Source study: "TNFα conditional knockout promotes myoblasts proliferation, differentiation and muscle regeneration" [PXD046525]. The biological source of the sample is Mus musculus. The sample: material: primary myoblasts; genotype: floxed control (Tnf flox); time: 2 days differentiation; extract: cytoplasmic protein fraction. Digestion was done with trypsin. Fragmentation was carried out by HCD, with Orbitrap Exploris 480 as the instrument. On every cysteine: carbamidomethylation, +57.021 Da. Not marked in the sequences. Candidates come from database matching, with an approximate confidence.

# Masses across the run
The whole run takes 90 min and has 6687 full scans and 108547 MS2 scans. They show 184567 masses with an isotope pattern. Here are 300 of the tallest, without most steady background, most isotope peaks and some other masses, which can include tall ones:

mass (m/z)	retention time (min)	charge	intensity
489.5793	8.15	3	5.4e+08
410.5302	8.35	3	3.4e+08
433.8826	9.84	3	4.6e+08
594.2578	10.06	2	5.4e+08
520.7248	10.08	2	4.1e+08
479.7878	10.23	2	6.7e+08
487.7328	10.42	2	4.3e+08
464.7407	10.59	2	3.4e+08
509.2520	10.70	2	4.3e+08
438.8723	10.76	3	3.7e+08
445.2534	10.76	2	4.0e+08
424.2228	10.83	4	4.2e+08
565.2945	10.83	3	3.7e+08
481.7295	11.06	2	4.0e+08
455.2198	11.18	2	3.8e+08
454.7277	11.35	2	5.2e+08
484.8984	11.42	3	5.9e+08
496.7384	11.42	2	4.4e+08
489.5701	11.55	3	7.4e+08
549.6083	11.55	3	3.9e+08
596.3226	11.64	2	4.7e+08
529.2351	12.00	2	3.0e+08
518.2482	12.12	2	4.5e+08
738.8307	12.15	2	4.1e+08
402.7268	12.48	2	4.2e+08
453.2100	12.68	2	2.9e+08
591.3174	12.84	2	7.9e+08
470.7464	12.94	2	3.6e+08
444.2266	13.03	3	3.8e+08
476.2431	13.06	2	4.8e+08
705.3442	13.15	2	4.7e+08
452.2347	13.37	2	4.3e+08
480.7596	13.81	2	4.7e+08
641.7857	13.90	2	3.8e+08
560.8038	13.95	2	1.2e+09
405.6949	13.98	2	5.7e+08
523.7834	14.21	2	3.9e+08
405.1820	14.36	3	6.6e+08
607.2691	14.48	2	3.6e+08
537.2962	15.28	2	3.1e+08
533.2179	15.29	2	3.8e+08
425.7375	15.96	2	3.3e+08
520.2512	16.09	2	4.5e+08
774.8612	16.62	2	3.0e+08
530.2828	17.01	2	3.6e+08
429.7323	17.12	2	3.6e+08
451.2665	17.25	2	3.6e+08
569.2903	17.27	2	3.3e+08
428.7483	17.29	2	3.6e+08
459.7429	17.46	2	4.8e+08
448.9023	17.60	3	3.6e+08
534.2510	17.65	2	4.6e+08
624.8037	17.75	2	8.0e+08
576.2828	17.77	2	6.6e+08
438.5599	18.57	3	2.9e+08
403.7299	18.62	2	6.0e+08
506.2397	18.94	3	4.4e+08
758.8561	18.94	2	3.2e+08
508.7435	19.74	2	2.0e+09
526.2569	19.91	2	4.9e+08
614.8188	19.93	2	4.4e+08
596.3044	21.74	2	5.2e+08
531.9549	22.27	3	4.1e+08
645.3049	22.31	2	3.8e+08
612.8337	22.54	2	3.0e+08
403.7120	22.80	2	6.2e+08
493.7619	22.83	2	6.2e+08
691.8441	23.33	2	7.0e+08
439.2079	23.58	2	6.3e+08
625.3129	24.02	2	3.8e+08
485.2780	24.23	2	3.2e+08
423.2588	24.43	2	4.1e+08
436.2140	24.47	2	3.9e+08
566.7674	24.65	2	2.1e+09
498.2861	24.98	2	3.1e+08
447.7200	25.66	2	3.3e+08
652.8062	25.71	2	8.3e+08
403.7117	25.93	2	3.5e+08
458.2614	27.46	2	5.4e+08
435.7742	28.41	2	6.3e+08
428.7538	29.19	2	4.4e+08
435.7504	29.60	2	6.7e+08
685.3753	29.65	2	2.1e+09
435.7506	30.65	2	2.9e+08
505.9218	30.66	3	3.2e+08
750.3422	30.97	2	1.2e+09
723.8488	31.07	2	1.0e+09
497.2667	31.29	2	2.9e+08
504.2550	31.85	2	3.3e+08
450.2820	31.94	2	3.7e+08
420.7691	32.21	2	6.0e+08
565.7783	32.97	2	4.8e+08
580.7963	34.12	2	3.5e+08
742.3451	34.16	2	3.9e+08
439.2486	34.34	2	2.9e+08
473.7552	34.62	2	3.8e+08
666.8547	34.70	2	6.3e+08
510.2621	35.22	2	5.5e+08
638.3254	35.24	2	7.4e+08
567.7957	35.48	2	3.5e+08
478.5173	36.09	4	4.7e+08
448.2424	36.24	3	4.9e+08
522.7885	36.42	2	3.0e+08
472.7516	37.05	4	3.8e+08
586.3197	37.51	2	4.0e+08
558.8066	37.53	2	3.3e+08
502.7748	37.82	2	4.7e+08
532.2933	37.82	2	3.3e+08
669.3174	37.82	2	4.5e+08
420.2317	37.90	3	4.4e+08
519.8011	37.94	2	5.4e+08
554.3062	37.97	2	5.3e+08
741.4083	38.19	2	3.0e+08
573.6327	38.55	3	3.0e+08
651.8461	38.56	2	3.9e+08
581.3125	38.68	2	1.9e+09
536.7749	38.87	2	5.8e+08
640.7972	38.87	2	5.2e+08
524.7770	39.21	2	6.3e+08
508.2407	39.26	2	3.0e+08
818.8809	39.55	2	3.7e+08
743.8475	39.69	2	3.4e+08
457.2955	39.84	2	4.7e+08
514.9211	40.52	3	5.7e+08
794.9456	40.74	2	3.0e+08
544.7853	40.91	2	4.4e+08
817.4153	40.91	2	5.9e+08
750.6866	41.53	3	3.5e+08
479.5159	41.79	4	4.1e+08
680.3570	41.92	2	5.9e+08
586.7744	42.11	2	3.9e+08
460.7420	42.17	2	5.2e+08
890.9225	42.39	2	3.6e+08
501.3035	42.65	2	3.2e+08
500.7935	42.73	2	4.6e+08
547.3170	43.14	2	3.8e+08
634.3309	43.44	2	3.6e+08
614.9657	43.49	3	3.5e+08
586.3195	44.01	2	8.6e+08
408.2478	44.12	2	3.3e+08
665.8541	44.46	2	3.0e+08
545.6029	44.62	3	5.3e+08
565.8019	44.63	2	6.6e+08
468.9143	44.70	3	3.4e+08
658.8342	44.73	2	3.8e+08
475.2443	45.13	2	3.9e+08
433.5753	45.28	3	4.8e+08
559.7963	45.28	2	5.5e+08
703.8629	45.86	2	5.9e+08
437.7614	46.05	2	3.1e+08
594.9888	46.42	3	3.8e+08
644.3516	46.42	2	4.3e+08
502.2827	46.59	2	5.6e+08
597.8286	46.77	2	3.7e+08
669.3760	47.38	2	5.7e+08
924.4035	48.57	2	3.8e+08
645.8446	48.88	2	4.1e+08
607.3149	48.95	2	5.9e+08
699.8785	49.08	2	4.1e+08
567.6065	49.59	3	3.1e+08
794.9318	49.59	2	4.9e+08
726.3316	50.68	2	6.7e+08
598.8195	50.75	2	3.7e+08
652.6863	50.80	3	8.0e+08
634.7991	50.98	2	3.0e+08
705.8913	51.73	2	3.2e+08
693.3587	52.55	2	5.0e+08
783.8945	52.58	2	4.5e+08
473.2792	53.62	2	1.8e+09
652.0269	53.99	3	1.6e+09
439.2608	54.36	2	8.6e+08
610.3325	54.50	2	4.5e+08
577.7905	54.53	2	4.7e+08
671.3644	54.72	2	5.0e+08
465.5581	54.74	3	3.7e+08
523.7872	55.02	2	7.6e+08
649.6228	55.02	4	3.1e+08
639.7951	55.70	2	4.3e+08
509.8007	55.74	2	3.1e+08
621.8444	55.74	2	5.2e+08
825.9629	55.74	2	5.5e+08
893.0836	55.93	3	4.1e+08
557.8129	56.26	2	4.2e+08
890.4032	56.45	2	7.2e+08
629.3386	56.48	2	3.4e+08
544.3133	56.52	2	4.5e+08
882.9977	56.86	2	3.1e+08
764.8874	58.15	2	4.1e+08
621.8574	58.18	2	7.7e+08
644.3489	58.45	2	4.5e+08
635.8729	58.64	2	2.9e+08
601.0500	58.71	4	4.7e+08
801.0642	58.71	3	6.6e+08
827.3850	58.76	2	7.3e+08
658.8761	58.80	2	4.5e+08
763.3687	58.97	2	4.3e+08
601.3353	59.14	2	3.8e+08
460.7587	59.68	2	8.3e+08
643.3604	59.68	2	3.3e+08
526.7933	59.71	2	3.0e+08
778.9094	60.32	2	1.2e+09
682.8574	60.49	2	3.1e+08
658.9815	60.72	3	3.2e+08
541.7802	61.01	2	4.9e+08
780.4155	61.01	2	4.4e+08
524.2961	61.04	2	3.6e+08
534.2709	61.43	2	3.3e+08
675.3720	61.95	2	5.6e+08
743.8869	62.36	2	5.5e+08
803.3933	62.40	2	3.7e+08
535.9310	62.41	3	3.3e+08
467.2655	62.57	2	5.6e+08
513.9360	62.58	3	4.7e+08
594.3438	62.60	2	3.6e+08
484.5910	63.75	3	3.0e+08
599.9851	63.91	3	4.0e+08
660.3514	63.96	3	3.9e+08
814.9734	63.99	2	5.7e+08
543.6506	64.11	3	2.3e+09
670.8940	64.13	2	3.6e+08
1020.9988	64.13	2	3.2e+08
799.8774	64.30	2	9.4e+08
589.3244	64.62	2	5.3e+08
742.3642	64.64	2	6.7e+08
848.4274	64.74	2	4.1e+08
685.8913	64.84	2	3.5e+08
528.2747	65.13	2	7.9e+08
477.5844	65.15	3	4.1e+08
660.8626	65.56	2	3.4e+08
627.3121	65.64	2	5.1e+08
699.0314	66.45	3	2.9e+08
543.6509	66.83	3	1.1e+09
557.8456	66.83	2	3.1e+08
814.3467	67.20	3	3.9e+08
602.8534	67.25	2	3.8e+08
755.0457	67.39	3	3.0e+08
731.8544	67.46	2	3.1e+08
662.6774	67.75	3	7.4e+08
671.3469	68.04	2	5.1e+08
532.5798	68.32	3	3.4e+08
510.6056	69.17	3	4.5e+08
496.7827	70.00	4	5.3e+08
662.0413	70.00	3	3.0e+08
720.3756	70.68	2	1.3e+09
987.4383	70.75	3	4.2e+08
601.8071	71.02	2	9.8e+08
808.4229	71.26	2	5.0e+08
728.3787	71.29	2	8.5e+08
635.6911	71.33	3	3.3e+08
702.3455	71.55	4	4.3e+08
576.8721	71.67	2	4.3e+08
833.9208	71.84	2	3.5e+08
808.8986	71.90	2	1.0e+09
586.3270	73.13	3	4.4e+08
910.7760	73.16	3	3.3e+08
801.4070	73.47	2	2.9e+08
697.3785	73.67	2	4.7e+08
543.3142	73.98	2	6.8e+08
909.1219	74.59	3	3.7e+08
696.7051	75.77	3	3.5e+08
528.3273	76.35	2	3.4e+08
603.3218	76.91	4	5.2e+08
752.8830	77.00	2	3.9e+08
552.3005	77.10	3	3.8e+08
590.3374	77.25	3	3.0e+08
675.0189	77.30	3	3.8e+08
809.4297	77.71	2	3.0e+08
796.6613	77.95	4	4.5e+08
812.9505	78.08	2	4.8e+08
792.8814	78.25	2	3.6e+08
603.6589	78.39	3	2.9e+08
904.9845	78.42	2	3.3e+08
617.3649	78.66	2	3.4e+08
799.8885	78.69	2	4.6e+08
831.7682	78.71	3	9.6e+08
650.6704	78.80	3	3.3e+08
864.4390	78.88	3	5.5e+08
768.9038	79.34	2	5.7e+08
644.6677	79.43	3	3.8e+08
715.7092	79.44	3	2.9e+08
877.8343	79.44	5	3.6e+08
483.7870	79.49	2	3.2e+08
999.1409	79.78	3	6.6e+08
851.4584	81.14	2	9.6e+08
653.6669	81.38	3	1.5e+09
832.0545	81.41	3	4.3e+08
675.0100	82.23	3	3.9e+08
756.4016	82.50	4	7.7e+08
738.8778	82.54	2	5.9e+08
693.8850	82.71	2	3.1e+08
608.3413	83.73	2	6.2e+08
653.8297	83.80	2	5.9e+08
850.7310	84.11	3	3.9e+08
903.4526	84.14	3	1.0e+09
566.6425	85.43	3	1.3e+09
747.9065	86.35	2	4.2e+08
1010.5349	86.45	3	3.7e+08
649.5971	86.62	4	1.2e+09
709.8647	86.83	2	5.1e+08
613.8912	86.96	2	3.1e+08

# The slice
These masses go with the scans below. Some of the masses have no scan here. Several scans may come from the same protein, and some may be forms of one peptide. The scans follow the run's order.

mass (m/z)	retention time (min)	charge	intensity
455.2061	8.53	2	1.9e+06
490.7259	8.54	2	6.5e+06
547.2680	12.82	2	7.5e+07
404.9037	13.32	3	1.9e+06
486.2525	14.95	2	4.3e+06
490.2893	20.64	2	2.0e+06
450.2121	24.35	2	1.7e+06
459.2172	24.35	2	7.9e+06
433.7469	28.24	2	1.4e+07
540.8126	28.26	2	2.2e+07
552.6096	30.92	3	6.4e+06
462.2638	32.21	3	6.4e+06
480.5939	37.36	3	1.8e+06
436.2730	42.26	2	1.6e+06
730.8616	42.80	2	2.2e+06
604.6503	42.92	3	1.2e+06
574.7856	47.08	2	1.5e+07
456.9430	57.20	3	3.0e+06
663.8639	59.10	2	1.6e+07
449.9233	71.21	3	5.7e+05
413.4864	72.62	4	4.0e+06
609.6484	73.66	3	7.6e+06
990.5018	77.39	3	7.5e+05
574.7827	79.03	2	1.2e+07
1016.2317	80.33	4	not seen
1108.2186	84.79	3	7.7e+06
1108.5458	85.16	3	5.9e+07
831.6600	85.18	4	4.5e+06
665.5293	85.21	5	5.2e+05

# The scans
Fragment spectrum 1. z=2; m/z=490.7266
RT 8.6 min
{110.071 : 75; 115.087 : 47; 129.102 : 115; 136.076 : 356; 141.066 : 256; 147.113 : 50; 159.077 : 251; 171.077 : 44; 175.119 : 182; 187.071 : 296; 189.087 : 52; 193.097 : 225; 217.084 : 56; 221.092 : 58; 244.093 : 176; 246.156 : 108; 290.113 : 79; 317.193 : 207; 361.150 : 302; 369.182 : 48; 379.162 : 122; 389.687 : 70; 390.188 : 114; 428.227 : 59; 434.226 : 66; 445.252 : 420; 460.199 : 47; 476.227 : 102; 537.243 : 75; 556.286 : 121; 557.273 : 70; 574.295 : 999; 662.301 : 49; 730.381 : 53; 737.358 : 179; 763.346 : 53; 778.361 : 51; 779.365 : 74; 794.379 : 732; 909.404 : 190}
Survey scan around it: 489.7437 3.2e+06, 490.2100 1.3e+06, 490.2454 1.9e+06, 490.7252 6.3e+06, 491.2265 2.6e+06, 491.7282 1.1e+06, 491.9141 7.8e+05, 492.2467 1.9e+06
Peptide matches:
1) ADGYEQAAR (99%)
From: T-complex protein 1 subunit epsilon (Cct5, P80316)
Fragment ions: y_5 = 574.30, y_7 = 794.38, y_4 = 445.25, Imm-Y = 136.08, b_2 = 187.07, a_2 = 159.08, int(GY-CO) = 193.10, y_3 = 317.19, y_8 = 909.40, y_1 = 175.12, y_6 = 737.36, b_3 = 244.09, y_5-H2O = 556.29, y_2 = 246.16, y_5-NH3 = 557.27, y_4-NH3 = 428.23, int(GY) = 221.09, y_6²⁺ = 369.18

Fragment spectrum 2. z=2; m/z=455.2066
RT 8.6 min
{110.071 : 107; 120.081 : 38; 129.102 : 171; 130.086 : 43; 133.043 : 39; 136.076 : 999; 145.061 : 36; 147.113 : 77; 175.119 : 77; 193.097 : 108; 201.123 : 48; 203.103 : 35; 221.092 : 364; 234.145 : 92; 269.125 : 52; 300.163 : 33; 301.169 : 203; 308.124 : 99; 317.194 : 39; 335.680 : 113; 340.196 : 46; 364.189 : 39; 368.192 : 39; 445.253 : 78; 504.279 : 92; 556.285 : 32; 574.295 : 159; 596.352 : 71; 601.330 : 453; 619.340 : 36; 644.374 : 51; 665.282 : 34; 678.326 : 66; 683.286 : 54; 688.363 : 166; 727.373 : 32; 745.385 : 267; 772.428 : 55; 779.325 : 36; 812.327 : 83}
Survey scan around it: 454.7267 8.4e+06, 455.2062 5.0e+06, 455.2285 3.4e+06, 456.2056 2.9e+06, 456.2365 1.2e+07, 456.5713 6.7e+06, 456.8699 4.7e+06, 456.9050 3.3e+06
Against scan 1, this peptide measures about 71.04 Da lighter. The two peak together, so the shorter may have broken off the longer in the ion source. Shared peaks include scan 1's y_1, y_3, y_4 and y_5.
Peptide matches:
1) DGYEQAAR (80%)
2) none of these (20%)
From: T-complex protein 1 subunit epsilon (Cct5, P80316), if the peptide is right
Fragment ions: Imm-Y = 136.08, y_5 = 574.30, a_3 = 308.12, y_4 = 445.25, y_1 = 175.12, y_3 = 317.19, a_2 = 145.06, y_3-NH3 = 300.16, y_5-H2O = 556.29

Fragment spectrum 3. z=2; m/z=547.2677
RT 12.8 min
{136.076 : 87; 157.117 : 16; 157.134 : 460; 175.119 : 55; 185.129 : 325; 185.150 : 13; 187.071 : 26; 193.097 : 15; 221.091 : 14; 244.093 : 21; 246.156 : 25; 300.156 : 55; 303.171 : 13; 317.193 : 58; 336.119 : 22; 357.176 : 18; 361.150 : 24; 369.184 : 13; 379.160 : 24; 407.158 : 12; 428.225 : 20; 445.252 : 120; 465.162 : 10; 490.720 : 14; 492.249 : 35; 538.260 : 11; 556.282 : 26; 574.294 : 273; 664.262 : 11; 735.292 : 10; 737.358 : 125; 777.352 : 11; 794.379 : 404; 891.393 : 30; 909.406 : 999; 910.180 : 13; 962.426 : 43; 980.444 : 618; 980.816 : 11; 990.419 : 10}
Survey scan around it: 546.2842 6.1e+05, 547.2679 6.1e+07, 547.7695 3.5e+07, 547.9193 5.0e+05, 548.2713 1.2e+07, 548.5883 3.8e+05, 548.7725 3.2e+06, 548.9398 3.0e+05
Against scan 1, the neutral mass is about 113.08 Da heavier. Recurring here: scan 1's y_2, y_3, y_4, y_5, y_6, y_6²⁺, y_7 and y_8. Shifted by that mass: that scan's b_2 to 300.16 (b_3 here), b_3 to 357.18 (b_4 here).
Peptide matches:
1) IADGYEQAAR (99%)
From: T-complex protein 1 subunit epsilon (Cct5, P80316)
Fragment ions: y_8 = 909.41, y_9 = 980.44, a_2 = 157.13, y_7 = 794.38, b_2 = 185.13, y_5 = 574.29, y_6 = 737.36, y_4 = 445.25, Imm-Y = 136.08, y_3 = 317.19, b_3 = 300.16, y_1 = 175.12, y_9-H2O = 962.43, y_8-H2O = 891.39, int(AD) = 187.07, y_5-H2O = 556.28, y_2 = 246.16, int(DGY) = 336.12, int(ADG) = 244.09, y_4-NH3 = 428.23, b_4 = 357.18, int(GY-CO) = 193.10, int(GY) = 221.09, y_9²⁺ = 490.72, y_6²⁺ = 369.18, int(ADGY) = 407.16, prec-H2O²⁺ = 538.26, int(DGYE) = 465.16

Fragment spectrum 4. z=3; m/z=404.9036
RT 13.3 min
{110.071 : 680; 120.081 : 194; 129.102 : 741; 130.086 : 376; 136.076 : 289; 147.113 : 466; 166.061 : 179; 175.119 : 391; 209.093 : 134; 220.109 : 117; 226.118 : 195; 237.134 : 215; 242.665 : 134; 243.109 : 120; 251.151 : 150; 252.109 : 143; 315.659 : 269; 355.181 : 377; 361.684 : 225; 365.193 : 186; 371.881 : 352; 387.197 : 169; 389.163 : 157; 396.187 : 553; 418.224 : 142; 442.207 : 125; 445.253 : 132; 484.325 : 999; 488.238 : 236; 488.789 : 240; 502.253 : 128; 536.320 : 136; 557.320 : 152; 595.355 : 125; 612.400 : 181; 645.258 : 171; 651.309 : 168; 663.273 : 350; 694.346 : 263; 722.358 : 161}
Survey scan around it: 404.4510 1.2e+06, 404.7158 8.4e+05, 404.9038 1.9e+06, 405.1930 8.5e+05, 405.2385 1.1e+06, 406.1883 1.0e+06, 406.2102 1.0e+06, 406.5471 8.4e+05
Peptide matches:
1) VHGGHLQPVLR (99%)
From: tRNA (34-2'-O)-methyltransferase regulator WDR6 (Wdr6, Q99ME2)
Fragment ions: y_4 = 484.33, Imm-H = 110.07, y_1 = 175.12, y_10³⁺ = 371.88, y_9²⁺ = 488.79, b_5 = 488.24, b_2 = 237.13, b_7²⁺ = 365.19, y_10²⁺ = 557.32, int(HGG) = 252.11, y_4²⁺ = 242.67, y_5-NH3 = 595.36

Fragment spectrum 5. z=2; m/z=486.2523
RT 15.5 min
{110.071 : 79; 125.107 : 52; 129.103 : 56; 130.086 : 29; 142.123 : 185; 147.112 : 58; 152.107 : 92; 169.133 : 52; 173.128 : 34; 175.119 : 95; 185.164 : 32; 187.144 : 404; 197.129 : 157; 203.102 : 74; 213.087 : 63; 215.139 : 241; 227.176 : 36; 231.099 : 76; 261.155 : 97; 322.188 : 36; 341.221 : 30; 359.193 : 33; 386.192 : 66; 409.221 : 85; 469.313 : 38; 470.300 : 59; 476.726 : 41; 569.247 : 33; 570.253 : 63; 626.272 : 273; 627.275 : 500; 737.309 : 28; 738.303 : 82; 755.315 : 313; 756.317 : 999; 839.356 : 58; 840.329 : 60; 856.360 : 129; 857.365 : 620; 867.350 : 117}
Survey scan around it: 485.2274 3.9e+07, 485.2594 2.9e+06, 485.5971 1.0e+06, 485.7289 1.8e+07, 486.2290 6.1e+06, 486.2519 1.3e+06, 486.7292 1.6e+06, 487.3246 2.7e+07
Peptide matches:
1) SLHFQPDK (65%)
2) none of these (35%)
From: Scavenger receptor class B member 1 (Scarb1, Q61009), if the peptide is right
Fragment ions: Imm-H = 110.07, y_6²⁺ = 386.19, y_1 = 147.11, y_1-H2O = 129.10, a_2 = 173.13, y_3 = 359.19, y_1-NH3 = 130.09
Likely also present: LTEGCSFR [z=2] - y_1 = 175.12, b_2 = 215.14, y_2 = 322.19, y_3 = 409.22, y_4 = 569.25, y_5 = 626.27, y_6 = 755.32, y_7 = 856.36

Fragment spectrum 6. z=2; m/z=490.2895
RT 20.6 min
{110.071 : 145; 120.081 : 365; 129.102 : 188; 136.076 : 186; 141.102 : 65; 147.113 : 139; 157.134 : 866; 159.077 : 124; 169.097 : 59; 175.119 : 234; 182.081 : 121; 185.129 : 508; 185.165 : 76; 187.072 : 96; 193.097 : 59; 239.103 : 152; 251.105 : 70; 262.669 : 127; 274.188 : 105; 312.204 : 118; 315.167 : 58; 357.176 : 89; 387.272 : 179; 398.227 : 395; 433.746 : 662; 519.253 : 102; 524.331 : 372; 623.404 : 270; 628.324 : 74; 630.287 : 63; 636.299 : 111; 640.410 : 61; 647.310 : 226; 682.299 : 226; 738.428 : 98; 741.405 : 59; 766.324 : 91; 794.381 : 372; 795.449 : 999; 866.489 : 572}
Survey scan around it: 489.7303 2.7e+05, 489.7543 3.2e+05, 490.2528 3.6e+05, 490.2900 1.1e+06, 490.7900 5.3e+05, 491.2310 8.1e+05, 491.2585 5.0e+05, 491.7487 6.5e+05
Peptide matches:
1) LAGDVHIVR (99%)
From: Vacuolar protein sorting-associated protein 29 (Vps29, Q9QZ88)
Fragment ions: y_7 = 795.45, a_2 = 157.13, y_8²⁺ = 433.75, y_8 = 866.49, b_2 = 185.13, y_7²⁺ = 398.23, y_4 = 524.33, y_5 = 623.40, y_1 = 175.12, y_3 = 387.27, Imm-H = 110.07, y_4²⁺ = 262.67, y_5²⁺ = 312.20, y_2 = 274.19, y_6 = 738.43, b_4 = 357.18

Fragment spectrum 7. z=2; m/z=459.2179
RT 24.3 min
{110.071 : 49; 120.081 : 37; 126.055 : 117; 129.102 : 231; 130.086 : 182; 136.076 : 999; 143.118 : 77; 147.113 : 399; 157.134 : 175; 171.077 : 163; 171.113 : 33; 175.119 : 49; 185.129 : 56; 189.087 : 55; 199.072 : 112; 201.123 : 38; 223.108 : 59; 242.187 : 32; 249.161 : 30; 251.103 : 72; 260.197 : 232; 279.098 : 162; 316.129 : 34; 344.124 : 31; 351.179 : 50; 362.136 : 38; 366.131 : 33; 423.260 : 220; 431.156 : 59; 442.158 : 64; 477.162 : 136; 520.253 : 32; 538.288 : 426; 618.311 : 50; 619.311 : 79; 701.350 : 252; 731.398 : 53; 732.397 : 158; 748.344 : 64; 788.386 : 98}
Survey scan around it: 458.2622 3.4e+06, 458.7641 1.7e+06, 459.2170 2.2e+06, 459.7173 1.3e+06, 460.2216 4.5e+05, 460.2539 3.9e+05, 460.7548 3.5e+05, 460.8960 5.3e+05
Peptide matches:
1) ESYDYLK (99%)
From: Vacuolar protein sorting-associated protein 29 (Vps29, Q9QZ88)
Fragment ions: Imm-Y = 136.08, y_4 = 538.29, y_1 = 147.11, y_5 = 701.35, y_2 = 260.20, y_1-H2O = 129.10, y_3 = 423.26, y_1-NH3 = 130.09, int(YD) = 279.10, b_4-H2O = 477.16, b_2-H2O = 199.07, y_6 = 788.39, int(SY) = 251.10, int(YDY) = 442.16, int(SY-CO) = 223.11, a_2 = 189.09, y_5²⁺ = 351.18, b_3-H2O = 362.14, int(SYD) = 366.13, y_2-H2O = 242.19

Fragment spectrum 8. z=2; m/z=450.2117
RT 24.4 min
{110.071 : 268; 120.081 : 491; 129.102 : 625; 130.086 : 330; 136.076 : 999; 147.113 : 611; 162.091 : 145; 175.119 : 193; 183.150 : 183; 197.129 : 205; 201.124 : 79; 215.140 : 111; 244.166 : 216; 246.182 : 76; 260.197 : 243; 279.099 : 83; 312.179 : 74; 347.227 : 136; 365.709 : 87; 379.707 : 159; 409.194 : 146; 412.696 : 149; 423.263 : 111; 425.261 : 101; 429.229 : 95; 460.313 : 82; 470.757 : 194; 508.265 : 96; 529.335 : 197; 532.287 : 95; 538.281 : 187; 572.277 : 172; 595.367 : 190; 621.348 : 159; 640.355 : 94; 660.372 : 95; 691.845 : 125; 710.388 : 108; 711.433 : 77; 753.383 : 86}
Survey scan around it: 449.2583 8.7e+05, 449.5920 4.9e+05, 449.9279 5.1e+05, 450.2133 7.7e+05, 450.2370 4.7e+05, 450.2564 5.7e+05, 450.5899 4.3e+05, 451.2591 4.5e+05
Relative to scan 7, this peptide measures about 18.01 Da lighter. Shared peaks include scan 7's y_1, y_2, y_3 and y_4.
Peptide matches:
1) ES[-18.0106]YDYLK (55%)
2) E[-18.0106]SYDYLK (30%)
3) none of these (15%)
Same sequence; the site is what is uncertain.
From: Vacuolar protein sorting-associated protein 29 (Vps29, Q9QZ88)
Fragment ions, taking the likeliest candidate: Imm-Y = 136.08, y_1-H2O = 129.10, y_1 = 147.11, y_1-NH3 = 130.09, y_2 = 260.20, y_4 = 538.28, y_3 = 423.26

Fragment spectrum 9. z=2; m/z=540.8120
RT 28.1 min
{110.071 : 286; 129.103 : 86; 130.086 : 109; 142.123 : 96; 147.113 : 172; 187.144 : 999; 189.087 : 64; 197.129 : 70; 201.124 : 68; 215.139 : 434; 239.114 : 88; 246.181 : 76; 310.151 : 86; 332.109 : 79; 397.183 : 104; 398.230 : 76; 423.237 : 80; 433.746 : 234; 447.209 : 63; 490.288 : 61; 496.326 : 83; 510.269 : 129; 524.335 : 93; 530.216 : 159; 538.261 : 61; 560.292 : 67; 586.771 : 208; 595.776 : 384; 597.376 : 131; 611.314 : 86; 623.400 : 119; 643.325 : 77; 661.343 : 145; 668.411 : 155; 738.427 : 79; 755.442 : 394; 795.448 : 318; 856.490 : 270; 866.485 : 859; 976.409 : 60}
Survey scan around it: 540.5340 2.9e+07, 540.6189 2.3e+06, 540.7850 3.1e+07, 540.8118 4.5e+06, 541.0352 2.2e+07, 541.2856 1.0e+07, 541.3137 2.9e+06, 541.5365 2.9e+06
Compared with scan 6, this peptide measures about 101.05 Da heavier. Recurring here: scan 6's y_4, y_5, y_6, y_7, y_7²⁺, y_8 and y_8²⁺.
Peptide matches:
1) TLAGDVHIVR (99%)
From: Vacuolar protein sorting-associated protein 29 (Vps29, Q9QZ88)
Fragment ions: a_2 = 187.14, y_8 = 866.49, b_2 = 215.14, y_7 = 795.45, Imm-H = 110.07, y_8²⁺ = 433.75, y_5 = 623.40, y_4 = 524.34, y_6 = 738.43, y_7²⁺ = 398.23, b_2-H2O = 197.13, y_9²⁺ = 490.29

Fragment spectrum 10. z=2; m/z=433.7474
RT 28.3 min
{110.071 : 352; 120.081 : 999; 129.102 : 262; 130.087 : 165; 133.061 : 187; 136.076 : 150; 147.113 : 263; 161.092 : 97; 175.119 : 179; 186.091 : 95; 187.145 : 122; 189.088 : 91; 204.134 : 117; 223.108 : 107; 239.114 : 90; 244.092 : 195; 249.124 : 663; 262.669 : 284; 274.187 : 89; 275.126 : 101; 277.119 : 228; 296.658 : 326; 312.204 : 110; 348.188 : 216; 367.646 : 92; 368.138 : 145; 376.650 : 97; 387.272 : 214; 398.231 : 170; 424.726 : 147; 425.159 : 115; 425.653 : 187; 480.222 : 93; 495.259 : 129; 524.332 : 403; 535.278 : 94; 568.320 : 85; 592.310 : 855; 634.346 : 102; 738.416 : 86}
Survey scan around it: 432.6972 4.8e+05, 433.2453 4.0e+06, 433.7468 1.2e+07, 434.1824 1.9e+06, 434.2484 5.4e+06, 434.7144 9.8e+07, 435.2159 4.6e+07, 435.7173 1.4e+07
Against scan 6, the neutral mass is about 113.08 Da lighter. Shared peaks include scan 6's y_1, y_2, y_3, y_4, y_4²⁺, y_5²⁺ and y_7²⁺. Moved by the same mass: scan 6's b_4 to 244.09 (b_3 here).
Peptide matches:
1) AGDVHIVR (99%)
From: Vacuolar protein sorting-associated protein 29 (Vps29, Q9QZ88)
Fragment ions: y_4 = 524.33, Imm-H = 110.07, y_4²⁺ = 262.67, y_3 = 387.27, b_3 = 244.09, y_1 = 175.12, y_7²⁺ = 398.23, y_5²⁺ = 312.20, b_5 = 480.22, y_2 = 274.19

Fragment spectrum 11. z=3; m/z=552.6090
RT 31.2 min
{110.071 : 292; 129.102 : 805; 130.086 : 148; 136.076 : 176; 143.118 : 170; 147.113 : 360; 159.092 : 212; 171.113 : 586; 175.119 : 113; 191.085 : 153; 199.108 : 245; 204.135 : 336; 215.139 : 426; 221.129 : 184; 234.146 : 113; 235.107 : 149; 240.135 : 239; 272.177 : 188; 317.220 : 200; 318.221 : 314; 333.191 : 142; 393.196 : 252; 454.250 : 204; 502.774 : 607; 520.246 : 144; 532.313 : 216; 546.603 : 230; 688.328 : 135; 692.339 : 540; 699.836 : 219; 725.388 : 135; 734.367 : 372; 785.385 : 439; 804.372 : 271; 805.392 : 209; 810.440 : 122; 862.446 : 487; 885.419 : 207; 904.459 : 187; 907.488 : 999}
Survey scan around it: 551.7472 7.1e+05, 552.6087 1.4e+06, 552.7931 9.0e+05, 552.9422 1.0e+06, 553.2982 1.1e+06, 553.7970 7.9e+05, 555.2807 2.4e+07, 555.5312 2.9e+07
Peptide matches:
1) EKYELAHPPEEWK (99%)
From: Focal adhesion kinase 1 (Ptk2, P34152)
Fragment ions: y_1-H2O = 129.10, y_6 = 785.39, b_6 = 734.37, y_1 = 147.11, Imm-H = 110.07, y_6²⁺ = 393.20, b_2-H2O = 240.14, prec-H2O³⁺ = 546.60, y_11²⁺ = 699.84, Imm-W = 159.09, Imm-Y = 136.08, y_1-NH3 = 130.09, y_2 = 333.19, y_5 = 688.33

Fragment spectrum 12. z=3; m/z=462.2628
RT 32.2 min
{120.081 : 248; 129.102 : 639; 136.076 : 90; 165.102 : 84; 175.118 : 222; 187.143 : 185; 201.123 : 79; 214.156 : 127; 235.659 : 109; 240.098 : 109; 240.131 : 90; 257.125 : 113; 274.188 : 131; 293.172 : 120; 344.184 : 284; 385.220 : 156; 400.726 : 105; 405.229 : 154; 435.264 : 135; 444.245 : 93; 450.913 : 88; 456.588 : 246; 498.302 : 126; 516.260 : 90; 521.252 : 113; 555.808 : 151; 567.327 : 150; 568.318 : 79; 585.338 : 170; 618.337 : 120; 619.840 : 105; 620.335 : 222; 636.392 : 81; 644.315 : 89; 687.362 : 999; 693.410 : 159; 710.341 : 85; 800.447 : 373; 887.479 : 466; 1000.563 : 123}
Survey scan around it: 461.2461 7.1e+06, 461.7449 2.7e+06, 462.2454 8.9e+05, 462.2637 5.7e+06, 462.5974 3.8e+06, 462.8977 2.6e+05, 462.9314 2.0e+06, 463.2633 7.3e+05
Peptide matches:
1) KQQISLAT[-18.0106]QMVR (85%)
2) none of these (15%)
From: T-complex protein 1 subunit epsilon (Cct5, P80316)
Fragment ions: y_6 = 687.36, y_8 = 887.48, y_7 = 800.45, y_6²⁺ = 344.18, b_2-H2O²⁺ = 120.08, prec-NH3³⁺ = 456.59, y_1 = 175.12, y_11-NH3²⁺ = 620.34, b_5 = 585.34, b_3 = 385.22, y_3 = 405.23, y_10-H2O²⁺ = 555.81, b_5-H2O = 567.33, y_2 = 274.19, b_4 = 498.30, y_9 = 1000.56, b_5²⁺ = 293.17, int(QQ) = 257.13, y_11-H2O²⁺ = 619.84, y_7²⁺ = 400.73, y_8²⁺ = 444.25, y_4-NH3 = 516.26, int(IS) = 201.12

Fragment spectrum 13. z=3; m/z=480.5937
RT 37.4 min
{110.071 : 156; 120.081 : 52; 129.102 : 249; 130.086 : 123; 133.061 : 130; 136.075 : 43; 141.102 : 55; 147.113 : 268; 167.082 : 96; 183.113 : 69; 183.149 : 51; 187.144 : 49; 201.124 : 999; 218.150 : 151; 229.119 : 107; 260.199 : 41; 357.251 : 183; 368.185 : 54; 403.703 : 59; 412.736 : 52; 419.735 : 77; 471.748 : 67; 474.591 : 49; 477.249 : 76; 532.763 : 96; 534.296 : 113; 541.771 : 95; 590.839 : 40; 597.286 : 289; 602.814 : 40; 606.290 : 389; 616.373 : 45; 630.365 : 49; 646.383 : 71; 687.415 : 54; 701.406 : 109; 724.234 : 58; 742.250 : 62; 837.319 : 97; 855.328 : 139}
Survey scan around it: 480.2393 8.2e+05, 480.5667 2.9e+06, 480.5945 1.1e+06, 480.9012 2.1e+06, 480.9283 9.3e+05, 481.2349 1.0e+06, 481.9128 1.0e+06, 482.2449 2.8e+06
Peptide matches:
1) QMLTAAHALAVDAK (99%)
From: Focal adhesion kinase 1 (Ptk2, P34152)
Fragment ions: y_2-NH3 = 201.12, y_1 = 147.11, y_1-H2O = 129.10, Imm-H = 110.07, y_2 = 218.15, y_1-NH3 = 130.09, y_11²⁺ = 534.30, b_8-H2O²⁺ = 403.70, b_7-H2O²⁺ = 368.19, y_8²⁺ = 412.74, prec-H2O³⁺ = 474.59, y_6 = 616.37, y_12²⁺ = 590.84, b_12-H2O²⁺ = 602.81

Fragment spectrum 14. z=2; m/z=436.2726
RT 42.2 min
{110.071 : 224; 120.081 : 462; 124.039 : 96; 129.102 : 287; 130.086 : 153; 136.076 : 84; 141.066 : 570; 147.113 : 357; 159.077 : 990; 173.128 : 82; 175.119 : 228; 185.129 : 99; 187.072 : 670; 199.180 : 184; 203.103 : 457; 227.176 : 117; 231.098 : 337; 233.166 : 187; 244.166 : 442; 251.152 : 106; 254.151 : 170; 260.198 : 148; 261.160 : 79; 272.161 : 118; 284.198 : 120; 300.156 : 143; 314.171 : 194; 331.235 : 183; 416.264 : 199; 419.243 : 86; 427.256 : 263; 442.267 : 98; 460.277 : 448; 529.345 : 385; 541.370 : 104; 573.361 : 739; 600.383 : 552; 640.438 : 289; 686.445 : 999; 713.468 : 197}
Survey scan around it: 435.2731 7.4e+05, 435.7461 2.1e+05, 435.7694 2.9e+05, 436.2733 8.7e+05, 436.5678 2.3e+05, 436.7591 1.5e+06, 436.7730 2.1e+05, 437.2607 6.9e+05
Peptide matches:
1) ASLALLQR (99%)
From: Vacuolar protein sorting-associated protein 29 (Vps29, Q9QZ88)
Fragment ions: b_2 = 159.08, b_2-H2O = 141.07, y_5 = 600.38, a_3 = 244.17, y_4 = 529.35, y_1 = 175.12, y_3 = 416.26, y_6 = 713.47, b_3-H2O = 254.15, b_3 = 272.16

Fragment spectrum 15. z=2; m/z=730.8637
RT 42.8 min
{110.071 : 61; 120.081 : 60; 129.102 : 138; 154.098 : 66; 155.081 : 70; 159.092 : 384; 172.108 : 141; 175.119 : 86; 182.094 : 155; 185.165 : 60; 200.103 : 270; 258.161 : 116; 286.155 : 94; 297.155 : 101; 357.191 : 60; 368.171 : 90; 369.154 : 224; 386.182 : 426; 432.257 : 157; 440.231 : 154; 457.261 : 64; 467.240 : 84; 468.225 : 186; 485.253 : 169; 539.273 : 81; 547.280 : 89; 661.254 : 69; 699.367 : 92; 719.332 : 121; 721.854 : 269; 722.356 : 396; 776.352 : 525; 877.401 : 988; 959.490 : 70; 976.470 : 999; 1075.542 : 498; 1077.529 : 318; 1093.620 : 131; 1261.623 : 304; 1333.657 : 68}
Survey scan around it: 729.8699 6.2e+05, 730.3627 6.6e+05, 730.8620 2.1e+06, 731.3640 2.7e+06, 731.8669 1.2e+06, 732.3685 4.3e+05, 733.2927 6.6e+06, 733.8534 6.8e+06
Peptide matches:
1) QAWVVTGGDDSGIR (99%)
From: tRNA (34-2'-O)-methyltransferase regulator WDR6 (Wdr6, Q99ME2)
Fragment ions: y_10 = 976.47, y_9 = 877.40, y_8 = 776.35, y_11 = 1075.54, b_3 = 386.18, prec-NH3²⁺ = 722.36, Imm-W = 159.09, y_12 = 1261.62, b_2 = 200.10, prec-H2O²⁺ = 721.85, b_3-NH3 = 369.15, b_4-NH3 = 468.23, b_4 = 485.25, y_4 = 432.26, b_2-H2O = 182.09, a_2 = 172.11, y_7 = 719.33, int(WV-CO) = 258.16, int(WV) = 286.16, b_3-H2O = 368.17, y_5 = 547.28, y_1 = 175.12, b_4-H2O = 467.24, int(AWV) = 357.19

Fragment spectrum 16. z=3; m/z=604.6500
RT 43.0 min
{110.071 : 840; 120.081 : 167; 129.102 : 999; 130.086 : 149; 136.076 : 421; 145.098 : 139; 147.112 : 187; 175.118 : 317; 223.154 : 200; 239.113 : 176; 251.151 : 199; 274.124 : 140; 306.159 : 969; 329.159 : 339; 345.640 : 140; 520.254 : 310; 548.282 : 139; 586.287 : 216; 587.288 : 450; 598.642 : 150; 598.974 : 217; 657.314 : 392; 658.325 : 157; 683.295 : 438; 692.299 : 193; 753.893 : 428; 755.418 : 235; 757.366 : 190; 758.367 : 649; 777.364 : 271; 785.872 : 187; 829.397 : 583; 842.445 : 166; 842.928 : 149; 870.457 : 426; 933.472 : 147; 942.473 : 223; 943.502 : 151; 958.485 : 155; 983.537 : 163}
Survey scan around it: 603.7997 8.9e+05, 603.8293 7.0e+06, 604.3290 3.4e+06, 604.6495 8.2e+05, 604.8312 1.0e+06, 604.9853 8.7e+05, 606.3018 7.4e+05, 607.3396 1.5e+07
Peptide matches:
1) KLQEEELLATHVDMR (99%)
From: Coiled-coil domain-containing protein 50 (Ccdc50, Q810U5)
Fragment ions: y_2 = 306.16, Imm-H = 110.07, y_6 = 758.37, y_7 = 829.40, b_13²⁺ = 753.89, b_7 = 870.46, y_5 = 657.31, y_5²⁺ = 329.16, y_1 = 175.12, y_4 = 520.25, y_13-NH3²⁺ = 777.36, y_8 = 942.47, prec-NH3³⁺ = 598.97, b_6 = 757.37, y_13²⁺ = 785.87, int(TH) = 239.11, b_8 = 983.54, prec-H2O³⁺ = 598.64

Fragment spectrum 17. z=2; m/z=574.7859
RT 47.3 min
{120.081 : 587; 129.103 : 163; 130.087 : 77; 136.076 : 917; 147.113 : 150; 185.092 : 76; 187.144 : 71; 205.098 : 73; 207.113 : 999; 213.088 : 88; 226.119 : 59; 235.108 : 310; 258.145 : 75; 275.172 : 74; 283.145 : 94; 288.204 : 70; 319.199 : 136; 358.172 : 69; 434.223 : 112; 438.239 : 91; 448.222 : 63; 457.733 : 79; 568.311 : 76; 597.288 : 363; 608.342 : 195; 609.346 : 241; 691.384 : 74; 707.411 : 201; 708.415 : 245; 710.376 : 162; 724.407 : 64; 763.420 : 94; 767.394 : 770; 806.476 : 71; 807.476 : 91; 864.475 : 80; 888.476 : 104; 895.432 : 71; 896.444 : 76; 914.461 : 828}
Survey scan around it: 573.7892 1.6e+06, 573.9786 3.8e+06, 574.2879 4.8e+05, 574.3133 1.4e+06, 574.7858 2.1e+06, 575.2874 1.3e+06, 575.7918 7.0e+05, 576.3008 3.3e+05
Peptide matches:
1) AYFGIYDTAK (99%)
From: ADP/ATP translocase 2 (Slc25a5, P51881)
Fragment ions: a_2 = 207.11, Imm-Y = 136.08, y_8 = 914.46, y_7 = 767.39, Imm-F = 120.08, y_5 = 597.29, b_2 = 235.11, y_1-H2O = 129.10, y_6 = 710.38, y_1 = 147.11, y_3 = 319.20, y_4 = 434.22, y_8²⁺ = 457.73, y_1-NH3 = 130.09, y_8-H2O = 896.44, int(FG) = 205.10

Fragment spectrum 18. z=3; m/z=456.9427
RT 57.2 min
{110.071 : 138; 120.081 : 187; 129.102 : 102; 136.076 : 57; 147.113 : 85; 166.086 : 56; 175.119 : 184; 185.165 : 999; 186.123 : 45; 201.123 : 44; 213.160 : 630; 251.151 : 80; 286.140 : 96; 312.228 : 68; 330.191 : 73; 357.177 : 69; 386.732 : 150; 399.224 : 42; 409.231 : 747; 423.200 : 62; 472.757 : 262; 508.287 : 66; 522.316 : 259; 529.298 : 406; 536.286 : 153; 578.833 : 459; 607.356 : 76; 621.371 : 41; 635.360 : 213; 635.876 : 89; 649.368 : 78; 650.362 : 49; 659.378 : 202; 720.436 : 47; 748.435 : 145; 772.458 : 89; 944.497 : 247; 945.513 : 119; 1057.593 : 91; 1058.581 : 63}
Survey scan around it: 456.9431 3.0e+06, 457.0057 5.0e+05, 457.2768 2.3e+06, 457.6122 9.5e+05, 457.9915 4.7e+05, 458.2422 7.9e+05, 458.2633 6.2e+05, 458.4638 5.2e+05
Peptide matches:
1) VLVLGDLHIPHR (99%)
From: Vacuolar protein sorting-associated protein 29 (Vps29, Q9QZ88)
Fragment ions: a_2 = 185.17, y_3 = 409.23, b_2 = 213.16, y_10²⁺ = 578.83, y_9²⁺ = 529.30, y_8²⁺ = 472.76, y_4 = 522.32, y_5 = 659.38, y_1 = 175.12, y_6²⁺ = 386.73, Imm-H = 110.07, int(LGD) = 286.14, y_9 = 1057.59, y_6 = 772.46, int(LH) = 251.15, y_5²⁺ = 330.19, b_3 = 312.23, int(GDLH) = 423.20, int(LGDL) = 399.22

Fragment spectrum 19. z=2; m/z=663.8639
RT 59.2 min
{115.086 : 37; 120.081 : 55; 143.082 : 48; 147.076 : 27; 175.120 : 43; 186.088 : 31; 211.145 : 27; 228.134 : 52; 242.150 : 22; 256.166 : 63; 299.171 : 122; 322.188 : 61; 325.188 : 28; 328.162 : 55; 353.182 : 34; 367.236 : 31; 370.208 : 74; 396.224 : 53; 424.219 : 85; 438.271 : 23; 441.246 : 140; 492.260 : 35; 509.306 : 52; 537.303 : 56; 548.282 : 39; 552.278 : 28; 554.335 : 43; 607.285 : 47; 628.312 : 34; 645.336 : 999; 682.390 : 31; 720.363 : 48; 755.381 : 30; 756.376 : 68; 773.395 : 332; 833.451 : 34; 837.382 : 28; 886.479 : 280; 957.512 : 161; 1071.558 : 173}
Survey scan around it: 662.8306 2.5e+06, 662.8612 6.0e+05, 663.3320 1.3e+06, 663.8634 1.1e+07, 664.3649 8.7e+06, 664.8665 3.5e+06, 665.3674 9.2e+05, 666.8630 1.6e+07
Peptide matches:
1) AALNALQPPEFR (99%)
From: Vacuolar ATPase assembly integral membrane protein Vma21 (Vma21, Q78T54)
Fragment ions: y_5 = 645.34, y_6 = 773.40, y_7 = 886.48, y_9 = 1071.56, y_8 = 957.51, b_5 = 441.25, int(ALN) = 299.17, b_5-NH3 = 424.22, b_4 = 370.21, b_3 = 256.17, y_2 = 322.19, b_6-NH3 = 537.30, Imm-F = 120.08, int(LN) = 228.13, b_2 = 143.08, y_1 = 175.12, b_6 = 554.34, y_4 = 548.28, a_2 = 115.09, b_4-NH3 = 353.18, y_5-NH3 = 628.31, b_7 = 682.39, int(NA) = 186.09, y_6-H2O = 755.38, int(LQ) = 242.15

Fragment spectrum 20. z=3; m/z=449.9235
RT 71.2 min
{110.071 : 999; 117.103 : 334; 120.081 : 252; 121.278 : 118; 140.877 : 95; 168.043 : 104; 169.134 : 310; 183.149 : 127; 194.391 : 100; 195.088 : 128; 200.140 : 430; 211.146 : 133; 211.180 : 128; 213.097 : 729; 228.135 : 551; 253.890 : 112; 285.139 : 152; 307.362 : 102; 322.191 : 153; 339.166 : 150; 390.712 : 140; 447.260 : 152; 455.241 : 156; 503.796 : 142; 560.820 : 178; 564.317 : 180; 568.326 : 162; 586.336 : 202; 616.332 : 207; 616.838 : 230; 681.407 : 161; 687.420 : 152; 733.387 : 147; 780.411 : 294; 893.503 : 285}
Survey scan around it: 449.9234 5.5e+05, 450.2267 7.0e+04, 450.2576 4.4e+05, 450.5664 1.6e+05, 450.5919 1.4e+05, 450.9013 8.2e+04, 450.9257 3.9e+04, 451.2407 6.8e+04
Peptide matches:
1) VQNLLGHFLIHG (99%)
From: tRNA (34-2'-O)-methyltransferase regulator WDR6 (Wdr6, Q99ME2)
Fragment ions: Imm-H = 110.07, y_2 = 213.10, b_2 = 228.14, a_2 = 200.14, y_7 = 780.41, y_8 = 893.50, Imm-F = 120.08, y_11-NH3²⁺+i = 616.84, y_11-NH3²⁺ = 616.33, y_5 = 586.34, y_10²⁺ = 560.82, b_10²⁺ = 568.33, int(LGHF) = 455.24, y_8²⁺ = 447.26, y_9²⁺ = 503.80, y_7²⁺ = 390.71, y_2-H2O = 195.09

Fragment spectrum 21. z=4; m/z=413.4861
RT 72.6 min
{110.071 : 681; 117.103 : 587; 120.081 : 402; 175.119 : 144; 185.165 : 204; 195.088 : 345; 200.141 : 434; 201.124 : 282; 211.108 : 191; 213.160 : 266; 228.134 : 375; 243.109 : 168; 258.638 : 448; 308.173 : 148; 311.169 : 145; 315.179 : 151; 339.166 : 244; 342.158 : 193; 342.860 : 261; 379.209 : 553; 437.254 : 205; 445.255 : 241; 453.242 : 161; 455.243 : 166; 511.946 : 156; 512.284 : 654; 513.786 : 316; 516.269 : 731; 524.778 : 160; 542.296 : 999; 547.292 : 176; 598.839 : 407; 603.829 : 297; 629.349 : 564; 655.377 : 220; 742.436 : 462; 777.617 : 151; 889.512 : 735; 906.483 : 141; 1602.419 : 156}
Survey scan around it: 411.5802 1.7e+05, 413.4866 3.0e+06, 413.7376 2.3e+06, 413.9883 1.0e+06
Against scan 20, the neutral mass is about 303.17 Da heavier. Recurring here: scan 20's b_2. Moved by the same mass, divided by the ion's charge: scan 20's y_2 to 516.27 (y_4 here), y_5 to 889.51 (y_7 here), y_7²⁺ to 542.30 (y_9²⁺ here), y_8²⁺ to 598.84 (y_10²⁺ here), y_9²⁺ to 655.38 (y_11²⁺ here).
Peptide matches:
1) VQNLLGHFLIHGFR (99%)
From: tRNA (34-2'-O)-methyltransferase regulator WDR6 (Wdr6, Q99ME2)
Fragment ions: y_9²⁺ = 542.30, y_7 = 889.51, y_4 = 516.27, Imm-H = 110.07, y_5 = 629.35, y_3 = 379.21, y_6 = 742.44, y_4²⁺ = 258.64, a_2 = 200.14, y_10²⁺ = 598.84, Imm-F = 120.08, b_2 = 228.13, int(GH) = 195.09, y_8²⁺ = 513.79, y_8³⁺ = 342.86, y_7²⁺ = 445.26, y_11²⁺ = 655.38, y_11³⁺ = 437.25, int(GHF) = 342.16, b_2-NH3 = 211.11, int(QN) = 243.11, int(LGHF) = 455.24, y_5²⁺ = 315.18, int(LGH) = 308.17, y_1 = 175.12

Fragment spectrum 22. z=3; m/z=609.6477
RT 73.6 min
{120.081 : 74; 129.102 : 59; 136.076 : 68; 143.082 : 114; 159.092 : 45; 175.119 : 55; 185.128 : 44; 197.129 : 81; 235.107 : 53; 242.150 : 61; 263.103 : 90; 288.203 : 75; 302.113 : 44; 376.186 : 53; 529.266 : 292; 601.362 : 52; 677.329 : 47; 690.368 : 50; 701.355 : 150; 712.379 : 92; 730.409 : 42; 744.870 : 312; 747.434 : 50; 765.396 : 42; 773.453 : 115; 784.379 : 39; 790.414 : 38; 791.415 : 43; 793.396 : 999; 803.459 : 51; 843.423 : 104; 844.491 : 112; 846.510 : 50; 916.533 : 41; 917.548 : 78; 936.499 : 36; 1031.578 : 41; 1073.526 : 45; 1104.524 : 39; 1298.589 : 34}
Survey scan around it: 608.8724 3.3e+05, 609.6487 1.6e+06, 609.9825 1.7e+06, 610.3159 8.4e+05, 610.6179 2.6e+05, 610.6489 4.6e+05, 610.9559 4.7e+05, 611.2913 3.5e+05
Peptide matches: unassigned

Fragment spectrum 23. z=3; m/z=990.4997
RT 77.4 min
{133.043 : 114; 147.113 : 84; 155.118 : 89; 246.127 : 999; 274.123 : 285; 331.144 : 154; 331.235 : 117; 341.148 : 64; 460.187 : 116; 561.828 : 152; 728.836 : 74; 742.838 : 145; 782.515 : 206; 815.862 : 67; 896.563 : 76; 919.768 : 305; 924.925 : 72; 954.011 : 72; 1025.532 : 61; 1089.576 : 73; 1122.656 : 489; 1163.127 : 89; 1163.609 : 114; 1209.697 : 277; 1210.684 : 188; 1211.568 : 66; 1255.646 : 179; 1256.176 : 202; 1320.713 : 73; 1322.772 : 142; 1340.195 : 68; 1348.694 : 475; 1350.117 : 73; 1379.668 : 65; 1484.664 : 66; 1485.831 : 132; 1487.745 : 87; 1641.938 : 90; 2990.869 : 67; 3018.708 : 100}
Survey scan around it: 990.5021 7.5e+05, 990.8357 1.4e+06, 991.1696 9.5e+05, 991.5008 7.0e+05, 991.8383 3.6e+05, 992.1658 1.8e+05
Peptide matches:
1) CIGEGQFGDVHQGVYLSPENPALAVAIK (99%)
From: Focal adhesion kinase 1 (Ptk2, P34152)
Fragment ions: a_2 = 246.13, y_11 = 1122.66, y_26²⁺ = 1348.69, b_2 = 274.12, y_12 = 1209.70, y_8 = 782.52, y_24²⁺ = 1255.65, b_3 = 331.14, y_11²⁺ = 561.83, b_14²⁺ = 742.84, y_13 = 1322.77, y_14 = 1485.83, y_3 = 331.24, b_4 = 460.19, a_1 = 133.04, y_16 = 1641.94, y_22²⁺ = 1163.13, y_1 = 147.11, y_9 = 896.56, y_21²⁺ = 1089.58, y_18²⁺ = 954.01, y_26-NH3²⁺ = 1340.20, b_15-NH3²⁺ = 815.86, b_14 = 1484.66, int(PEN) = 341.15

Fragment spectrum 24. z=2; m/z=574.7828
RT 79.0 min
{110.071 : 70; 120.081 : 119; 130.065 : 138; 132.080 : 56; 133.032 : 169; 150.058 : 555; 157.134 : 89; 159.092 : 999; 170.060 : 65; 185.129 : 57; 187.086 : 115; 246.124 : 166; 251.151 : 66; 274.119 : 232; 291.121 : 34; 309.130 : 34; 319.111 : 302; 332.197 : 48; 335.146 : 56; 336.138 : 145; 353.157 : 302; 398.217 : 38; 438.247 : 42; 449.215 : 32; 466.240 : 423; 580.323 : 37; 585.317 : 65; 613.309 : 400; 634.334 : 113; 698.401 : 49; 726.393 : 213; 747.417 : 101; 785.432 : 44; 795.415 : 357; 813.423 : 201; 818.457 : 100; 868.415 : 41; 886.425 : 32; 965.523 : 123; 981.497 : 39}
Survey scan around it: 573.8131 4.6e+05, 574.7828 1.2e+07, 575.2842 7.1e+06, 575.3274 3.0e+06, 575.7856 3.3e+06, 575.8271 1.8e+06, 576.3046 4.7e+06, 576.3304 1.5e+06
Peptide matches:
1) NTHIFISWM (99%)
From: ADP/ATP translocase 2 (Slc25a5, P51881)
Fragment ions: Imm-W = 159.09, y_1 = 150.06, b_4 = 466.24, b_5 = 613.31, b_7-H2O = 795.42, b_3 = 353.16, int(SW) = 274.12, b_6 = 726.39, b_7 = 813.42, int(SW-CO) = 246.12, y_2 = 336.14, Imm-F = 120.08, Imm-H = 110.07, int(HI) = 251.15, a_5 = 585.32, b_3-H2O = 335.15, a_6 = 698.40, a_7 = 785.43, a_4 = 438.25, b_8-H2O = 981.50, int(HIF) = 398.22, b_4-NH3 = 449.22

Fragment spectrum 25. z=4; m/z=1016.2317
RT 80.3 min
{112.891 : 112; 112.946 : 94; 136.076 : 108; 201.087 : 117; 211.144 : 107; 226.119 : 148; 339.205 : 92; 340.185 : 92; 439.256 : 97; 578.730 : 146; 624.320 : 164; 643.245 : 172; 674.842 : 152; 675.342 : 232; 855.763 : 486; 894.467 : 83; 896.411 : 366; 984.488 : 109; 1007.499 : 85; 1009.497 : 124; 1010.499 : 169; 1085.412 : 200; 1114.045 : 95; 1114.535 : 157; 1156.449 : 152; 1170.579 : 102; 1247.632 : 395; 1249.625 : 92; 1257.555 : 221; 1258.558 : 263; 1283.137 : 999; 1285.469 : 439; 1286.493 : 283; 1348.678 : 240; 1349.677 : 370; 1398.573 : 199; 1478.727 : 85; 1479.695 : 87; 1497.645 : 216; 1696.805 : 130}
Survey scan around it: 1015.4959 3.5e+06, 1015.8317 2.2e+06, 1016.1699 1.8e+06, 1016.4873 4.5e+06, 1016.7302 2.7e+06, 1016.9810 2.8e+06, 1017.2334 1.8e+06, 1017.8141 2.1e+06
Peptide matches:
1) MPEPEEADGEAELVPQLCVLEEYSVPCAHAAHVTGVK (90%)
From: tRNA (34-2'-O)-methyltransferase regulator WDR6 (Wdr6, Q99ME2)
Fragment ions: y_23²⁺ = 1283.14, y_23³⁺ = 855.76, y_12 = 1247.63, b_14 = 1497.65, b_10 = 1085.41, b_13 = 1398.57, y_12²⁺ = 624.32, b_11 = 1156.45, int(PQ) = 226.12, int(EA) = 201.09, y_18²⁺ = 984.49, Imm-Y = 136.08, y_21²⁺ = 1170.58, int(ELVP) = 439.26, y_20²⁺ = 1114.05, int(PQL) = 339.21

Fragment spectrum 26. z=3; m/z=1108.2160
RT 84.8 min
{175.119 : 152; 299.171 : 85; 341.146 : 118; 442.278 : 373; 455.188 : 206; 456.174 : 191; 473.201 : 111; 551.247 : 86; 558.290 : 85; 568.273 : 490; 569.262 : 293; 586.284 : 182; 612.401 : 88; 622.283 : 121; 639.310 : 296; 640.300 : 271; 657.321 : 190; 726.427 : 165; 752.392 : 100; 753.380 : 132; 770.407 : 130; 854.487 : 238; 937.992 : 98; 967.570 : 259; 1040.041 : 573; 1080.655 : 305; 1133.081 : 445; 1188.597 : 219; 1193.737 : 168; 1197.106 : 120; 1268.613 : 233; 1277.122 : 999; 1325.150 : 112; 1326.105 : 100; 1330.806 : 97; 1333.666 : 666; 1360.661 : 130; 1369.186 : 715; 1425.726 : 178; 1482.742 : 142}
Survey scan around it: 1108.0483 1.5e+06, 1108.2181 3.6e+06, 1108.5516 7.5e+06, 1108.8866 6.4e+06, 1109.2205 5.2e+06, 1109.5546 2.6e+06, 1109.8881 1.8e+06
Peptide matches:
1) ETGANLAICQWGFDDEANHLLLQNGLPAVR (99%)
From: T-complex protein 1 subunit epsilon (Cct5, P80316)
Fragment ions: y_22²⁺ = 1277.12, y_24²⁺ = 1369.19, y_23²⁺ = 1333.67, y_19²⁺ = 1040.04, b_6-H2O = 568.27, y_20²⁺ = 1133.08, y_4 = 442.28, y_10 = 1080.66, b_7-H2O = 639.31, b_6-NH3 = 569.26, b_7-NH3 = 640.30, y_9 = 967.57, y_8 = 854.49, y_22-NH3²⁺ = 1268.61, y_21-NH3²⁺ = 1188.60, b_5-H2O = 455.19, b_5-NH3 = 456.17, b_7 = 657.32, b_6 = 586.28, y_25²⁺ = 1425.73, y_11 = 1193.74, y_7 = 726.43, y_1 = 175.12, y_26²⁺ = 1482.74, b_8-NH3 = 753.38, y_24-NH3²⁺ = 1360.66, b_8 = 770.41, y_21²⁺ = 1197.11, b_4-H2O = 341.15, y_23-NH3²⁺ = 1325.15, b_5 = 473.20, b_8-H2O = 752.39, y_17²⁺ = 937.99, y_12 = 1330.81, a_6 = 558.29, int(ANL) = 299.17

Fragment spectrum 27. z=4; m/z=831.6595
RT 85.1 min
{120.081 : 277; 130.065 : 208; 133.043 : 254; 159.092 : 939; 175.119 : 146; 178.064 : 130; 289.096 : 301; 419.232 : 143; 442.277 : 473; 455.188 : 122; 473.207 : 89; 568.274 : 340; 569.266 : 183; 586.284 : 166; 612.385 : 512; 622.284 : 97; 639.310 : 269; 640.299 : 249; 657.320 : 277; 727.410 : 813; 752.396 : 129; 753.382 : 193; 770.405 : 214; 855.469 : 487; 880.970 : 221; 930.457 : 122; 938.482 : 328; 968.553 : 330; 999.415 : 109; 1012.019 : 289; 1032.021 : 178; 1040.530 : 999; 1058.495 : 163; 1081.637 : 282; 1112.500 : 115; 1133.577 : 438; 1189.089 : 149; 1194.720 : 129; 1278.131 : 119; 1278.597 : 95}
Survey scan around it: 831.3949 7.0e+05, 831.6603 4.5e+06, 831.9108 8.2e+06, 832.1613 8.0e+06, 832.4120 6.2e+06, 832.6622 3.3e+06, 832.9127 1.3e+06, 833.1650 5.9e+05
Against scan 26, this peptide measures about 0.98 Da heavier. The peaks in common include that scan's b_6, b_7, b_8, y_1 and y_4. Shifted by that mass: that scan's y_7 to 727.41, y_8 to 855.47, y_9 to 968.55, y_10 to 1081.64, y_11 to 1194.72.
Peptide matches:
1) ETGANLAICQWGFDDEANHLLLQN[+0.9840]GLPAVR (99%)
From: T-complex protein 1 subunit epsilon (Cct5, P80316)
Fragment ions: y_19²⁺ = 1040.53, Imm-W = 159.09, y_7 = 727.41, y_6 = 612.39, y_8 = 855.47, y_4 = 442.28, y_20²⁺ = 1133.58, b_6-H2O = 568.27, y_9 = 968.55, y_17²⁺ = 938.48, int(CQ) = 289.10, y_18²⁺ = 1012.02, y_10 = 1081.64, Imm-F = 120.08, b_7 = 657.32, b_7-H2O = 639.31, Imm-C(cam) = 133.04, b_7-NH3 = 640.30, y_16²⁺ = 880.97, b_8 = 770.41, b_8-NH3 = 753.38, y_19-NH3²⁺ = 1032.02, b_6 = 586.28, b_10 = 1058.50, y_21-NH3²⁺ = 1189.09, y_1 = 175.12, y_11 = 1194.72, b_8-H2O = 752.40, b_5-H2O = 455.19

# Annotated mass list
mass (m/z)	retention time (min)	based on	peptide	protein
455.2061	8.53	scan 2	DGYEQAAR (uncertain)	Cct5, if the peptide is right
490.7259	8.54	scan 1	ADGYEQAAR	Cct5
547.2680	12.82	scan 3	IADGYEQAAR	Cct5
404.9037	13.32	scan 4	VHGGHLQPVLR	Wdr6
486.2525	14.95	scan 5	SLHFQPDK (uncertain)	Scarb1, if the peptide is right
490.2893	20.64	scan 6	LAGDVHIVR	Vps29
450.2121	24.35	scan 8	ES[-18.0106]YDYLK (site uncertain)	Vps29
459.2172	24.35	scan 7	ESYDYLK	Vps29
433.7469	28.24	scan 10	AGDVHIVR	Vps29
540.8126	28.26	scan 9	TLAGDVHIVR	Vps29
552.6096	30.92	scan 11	EKYELAHPPEEWK	Ptk2
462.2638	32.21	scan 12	KQQISLAT[-18.0106]QMVR	Cct5
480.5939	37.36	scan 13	QMLTAAHALAVDAK	Ptk2
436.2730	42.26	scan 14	ASLALLQR	Vps29
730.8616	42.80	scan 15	QAWVVTGGDDSGIR	Wdr6
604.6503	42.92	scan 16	KLQEEELLATHVDMR	Ccdc50
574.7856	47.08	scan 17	AYFGIYDTAK	Slc25a5
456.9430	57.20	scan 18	VLVLGDLHIPHR	Vps29
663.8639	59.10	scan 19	AALNALQPPEFR	Vma21
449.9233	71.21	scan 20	VQNLLGHFLIHG	Wdr6
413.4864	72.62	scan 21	VQNLLGHFLIHGFR	Wdr6
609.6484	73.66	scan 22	unassigned	-
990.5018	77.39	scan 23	CIGEGQFGDVHQGVYLSPENPALAVAIK	Ptk2
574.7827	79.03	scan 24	NTHIFISWM	Slc25a5
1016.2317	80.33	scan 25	MPEPEEADGEAELVPQLCVLEEYSVPCAHAAHVTGVK	Wdr6
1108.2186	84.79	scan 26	ETGANLAICQWGFDDEANHLLLQNGLPAVR	Cct5
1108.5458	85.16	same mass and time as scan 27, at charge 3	ETGANLAICQWGFDDEANHLLLQN[+0.9840]GLPAVR	Cct5
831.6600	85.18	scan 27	ETGANLAICQWGFDDEANHLLLQN[+0.9840]GLPAVR	Cct5
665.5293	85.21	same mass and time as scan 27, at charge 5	ETGANLAICQWGFDDEANHLLLQN[+0.9840]GLPAVR	Cct5

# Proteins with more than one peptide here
- Scans 1, 3, 12, 26 and 27: 4 peptides of T-complex protein 1 subunit epsilon (Cct5, P80316). These scans cover residues 133-142, 294-323 and 514-525 of its 541 residues. Scan 2 may belong here too.
- Scans 4, 15, 20, 21 and 25: 5 peptides of tRNA (34-2'-O)-methyltransferase regulator WDR6 (Wdr6, Q99ME2). These scans cover residues 56-69, 310-323, 596-606 and 1020-1056 of its 1125 residues.
- Scans 6, 7, 8, 9, 10, 14 and 18: 6 peptides of Vacuolar protein sorting-associated protein 29 (Vps29, Q9QZ88). These scans cover residues 3-14, 44-60 and 97-104 of its 182 residues.
- Scans 11, 13 and 23: 3 peptides of Focal adhesion kinase 1 (Ptk2, P34152). These scans cover residues 109-121, 427-454 and 1019-1032 of its 1052 residues.
- Scans 17 and 24: 2 peptides of ADP/ATP translocase 2 (Slc25a5, P51881). These scans cover residues 190-199 and 207-215 of its 298 residues.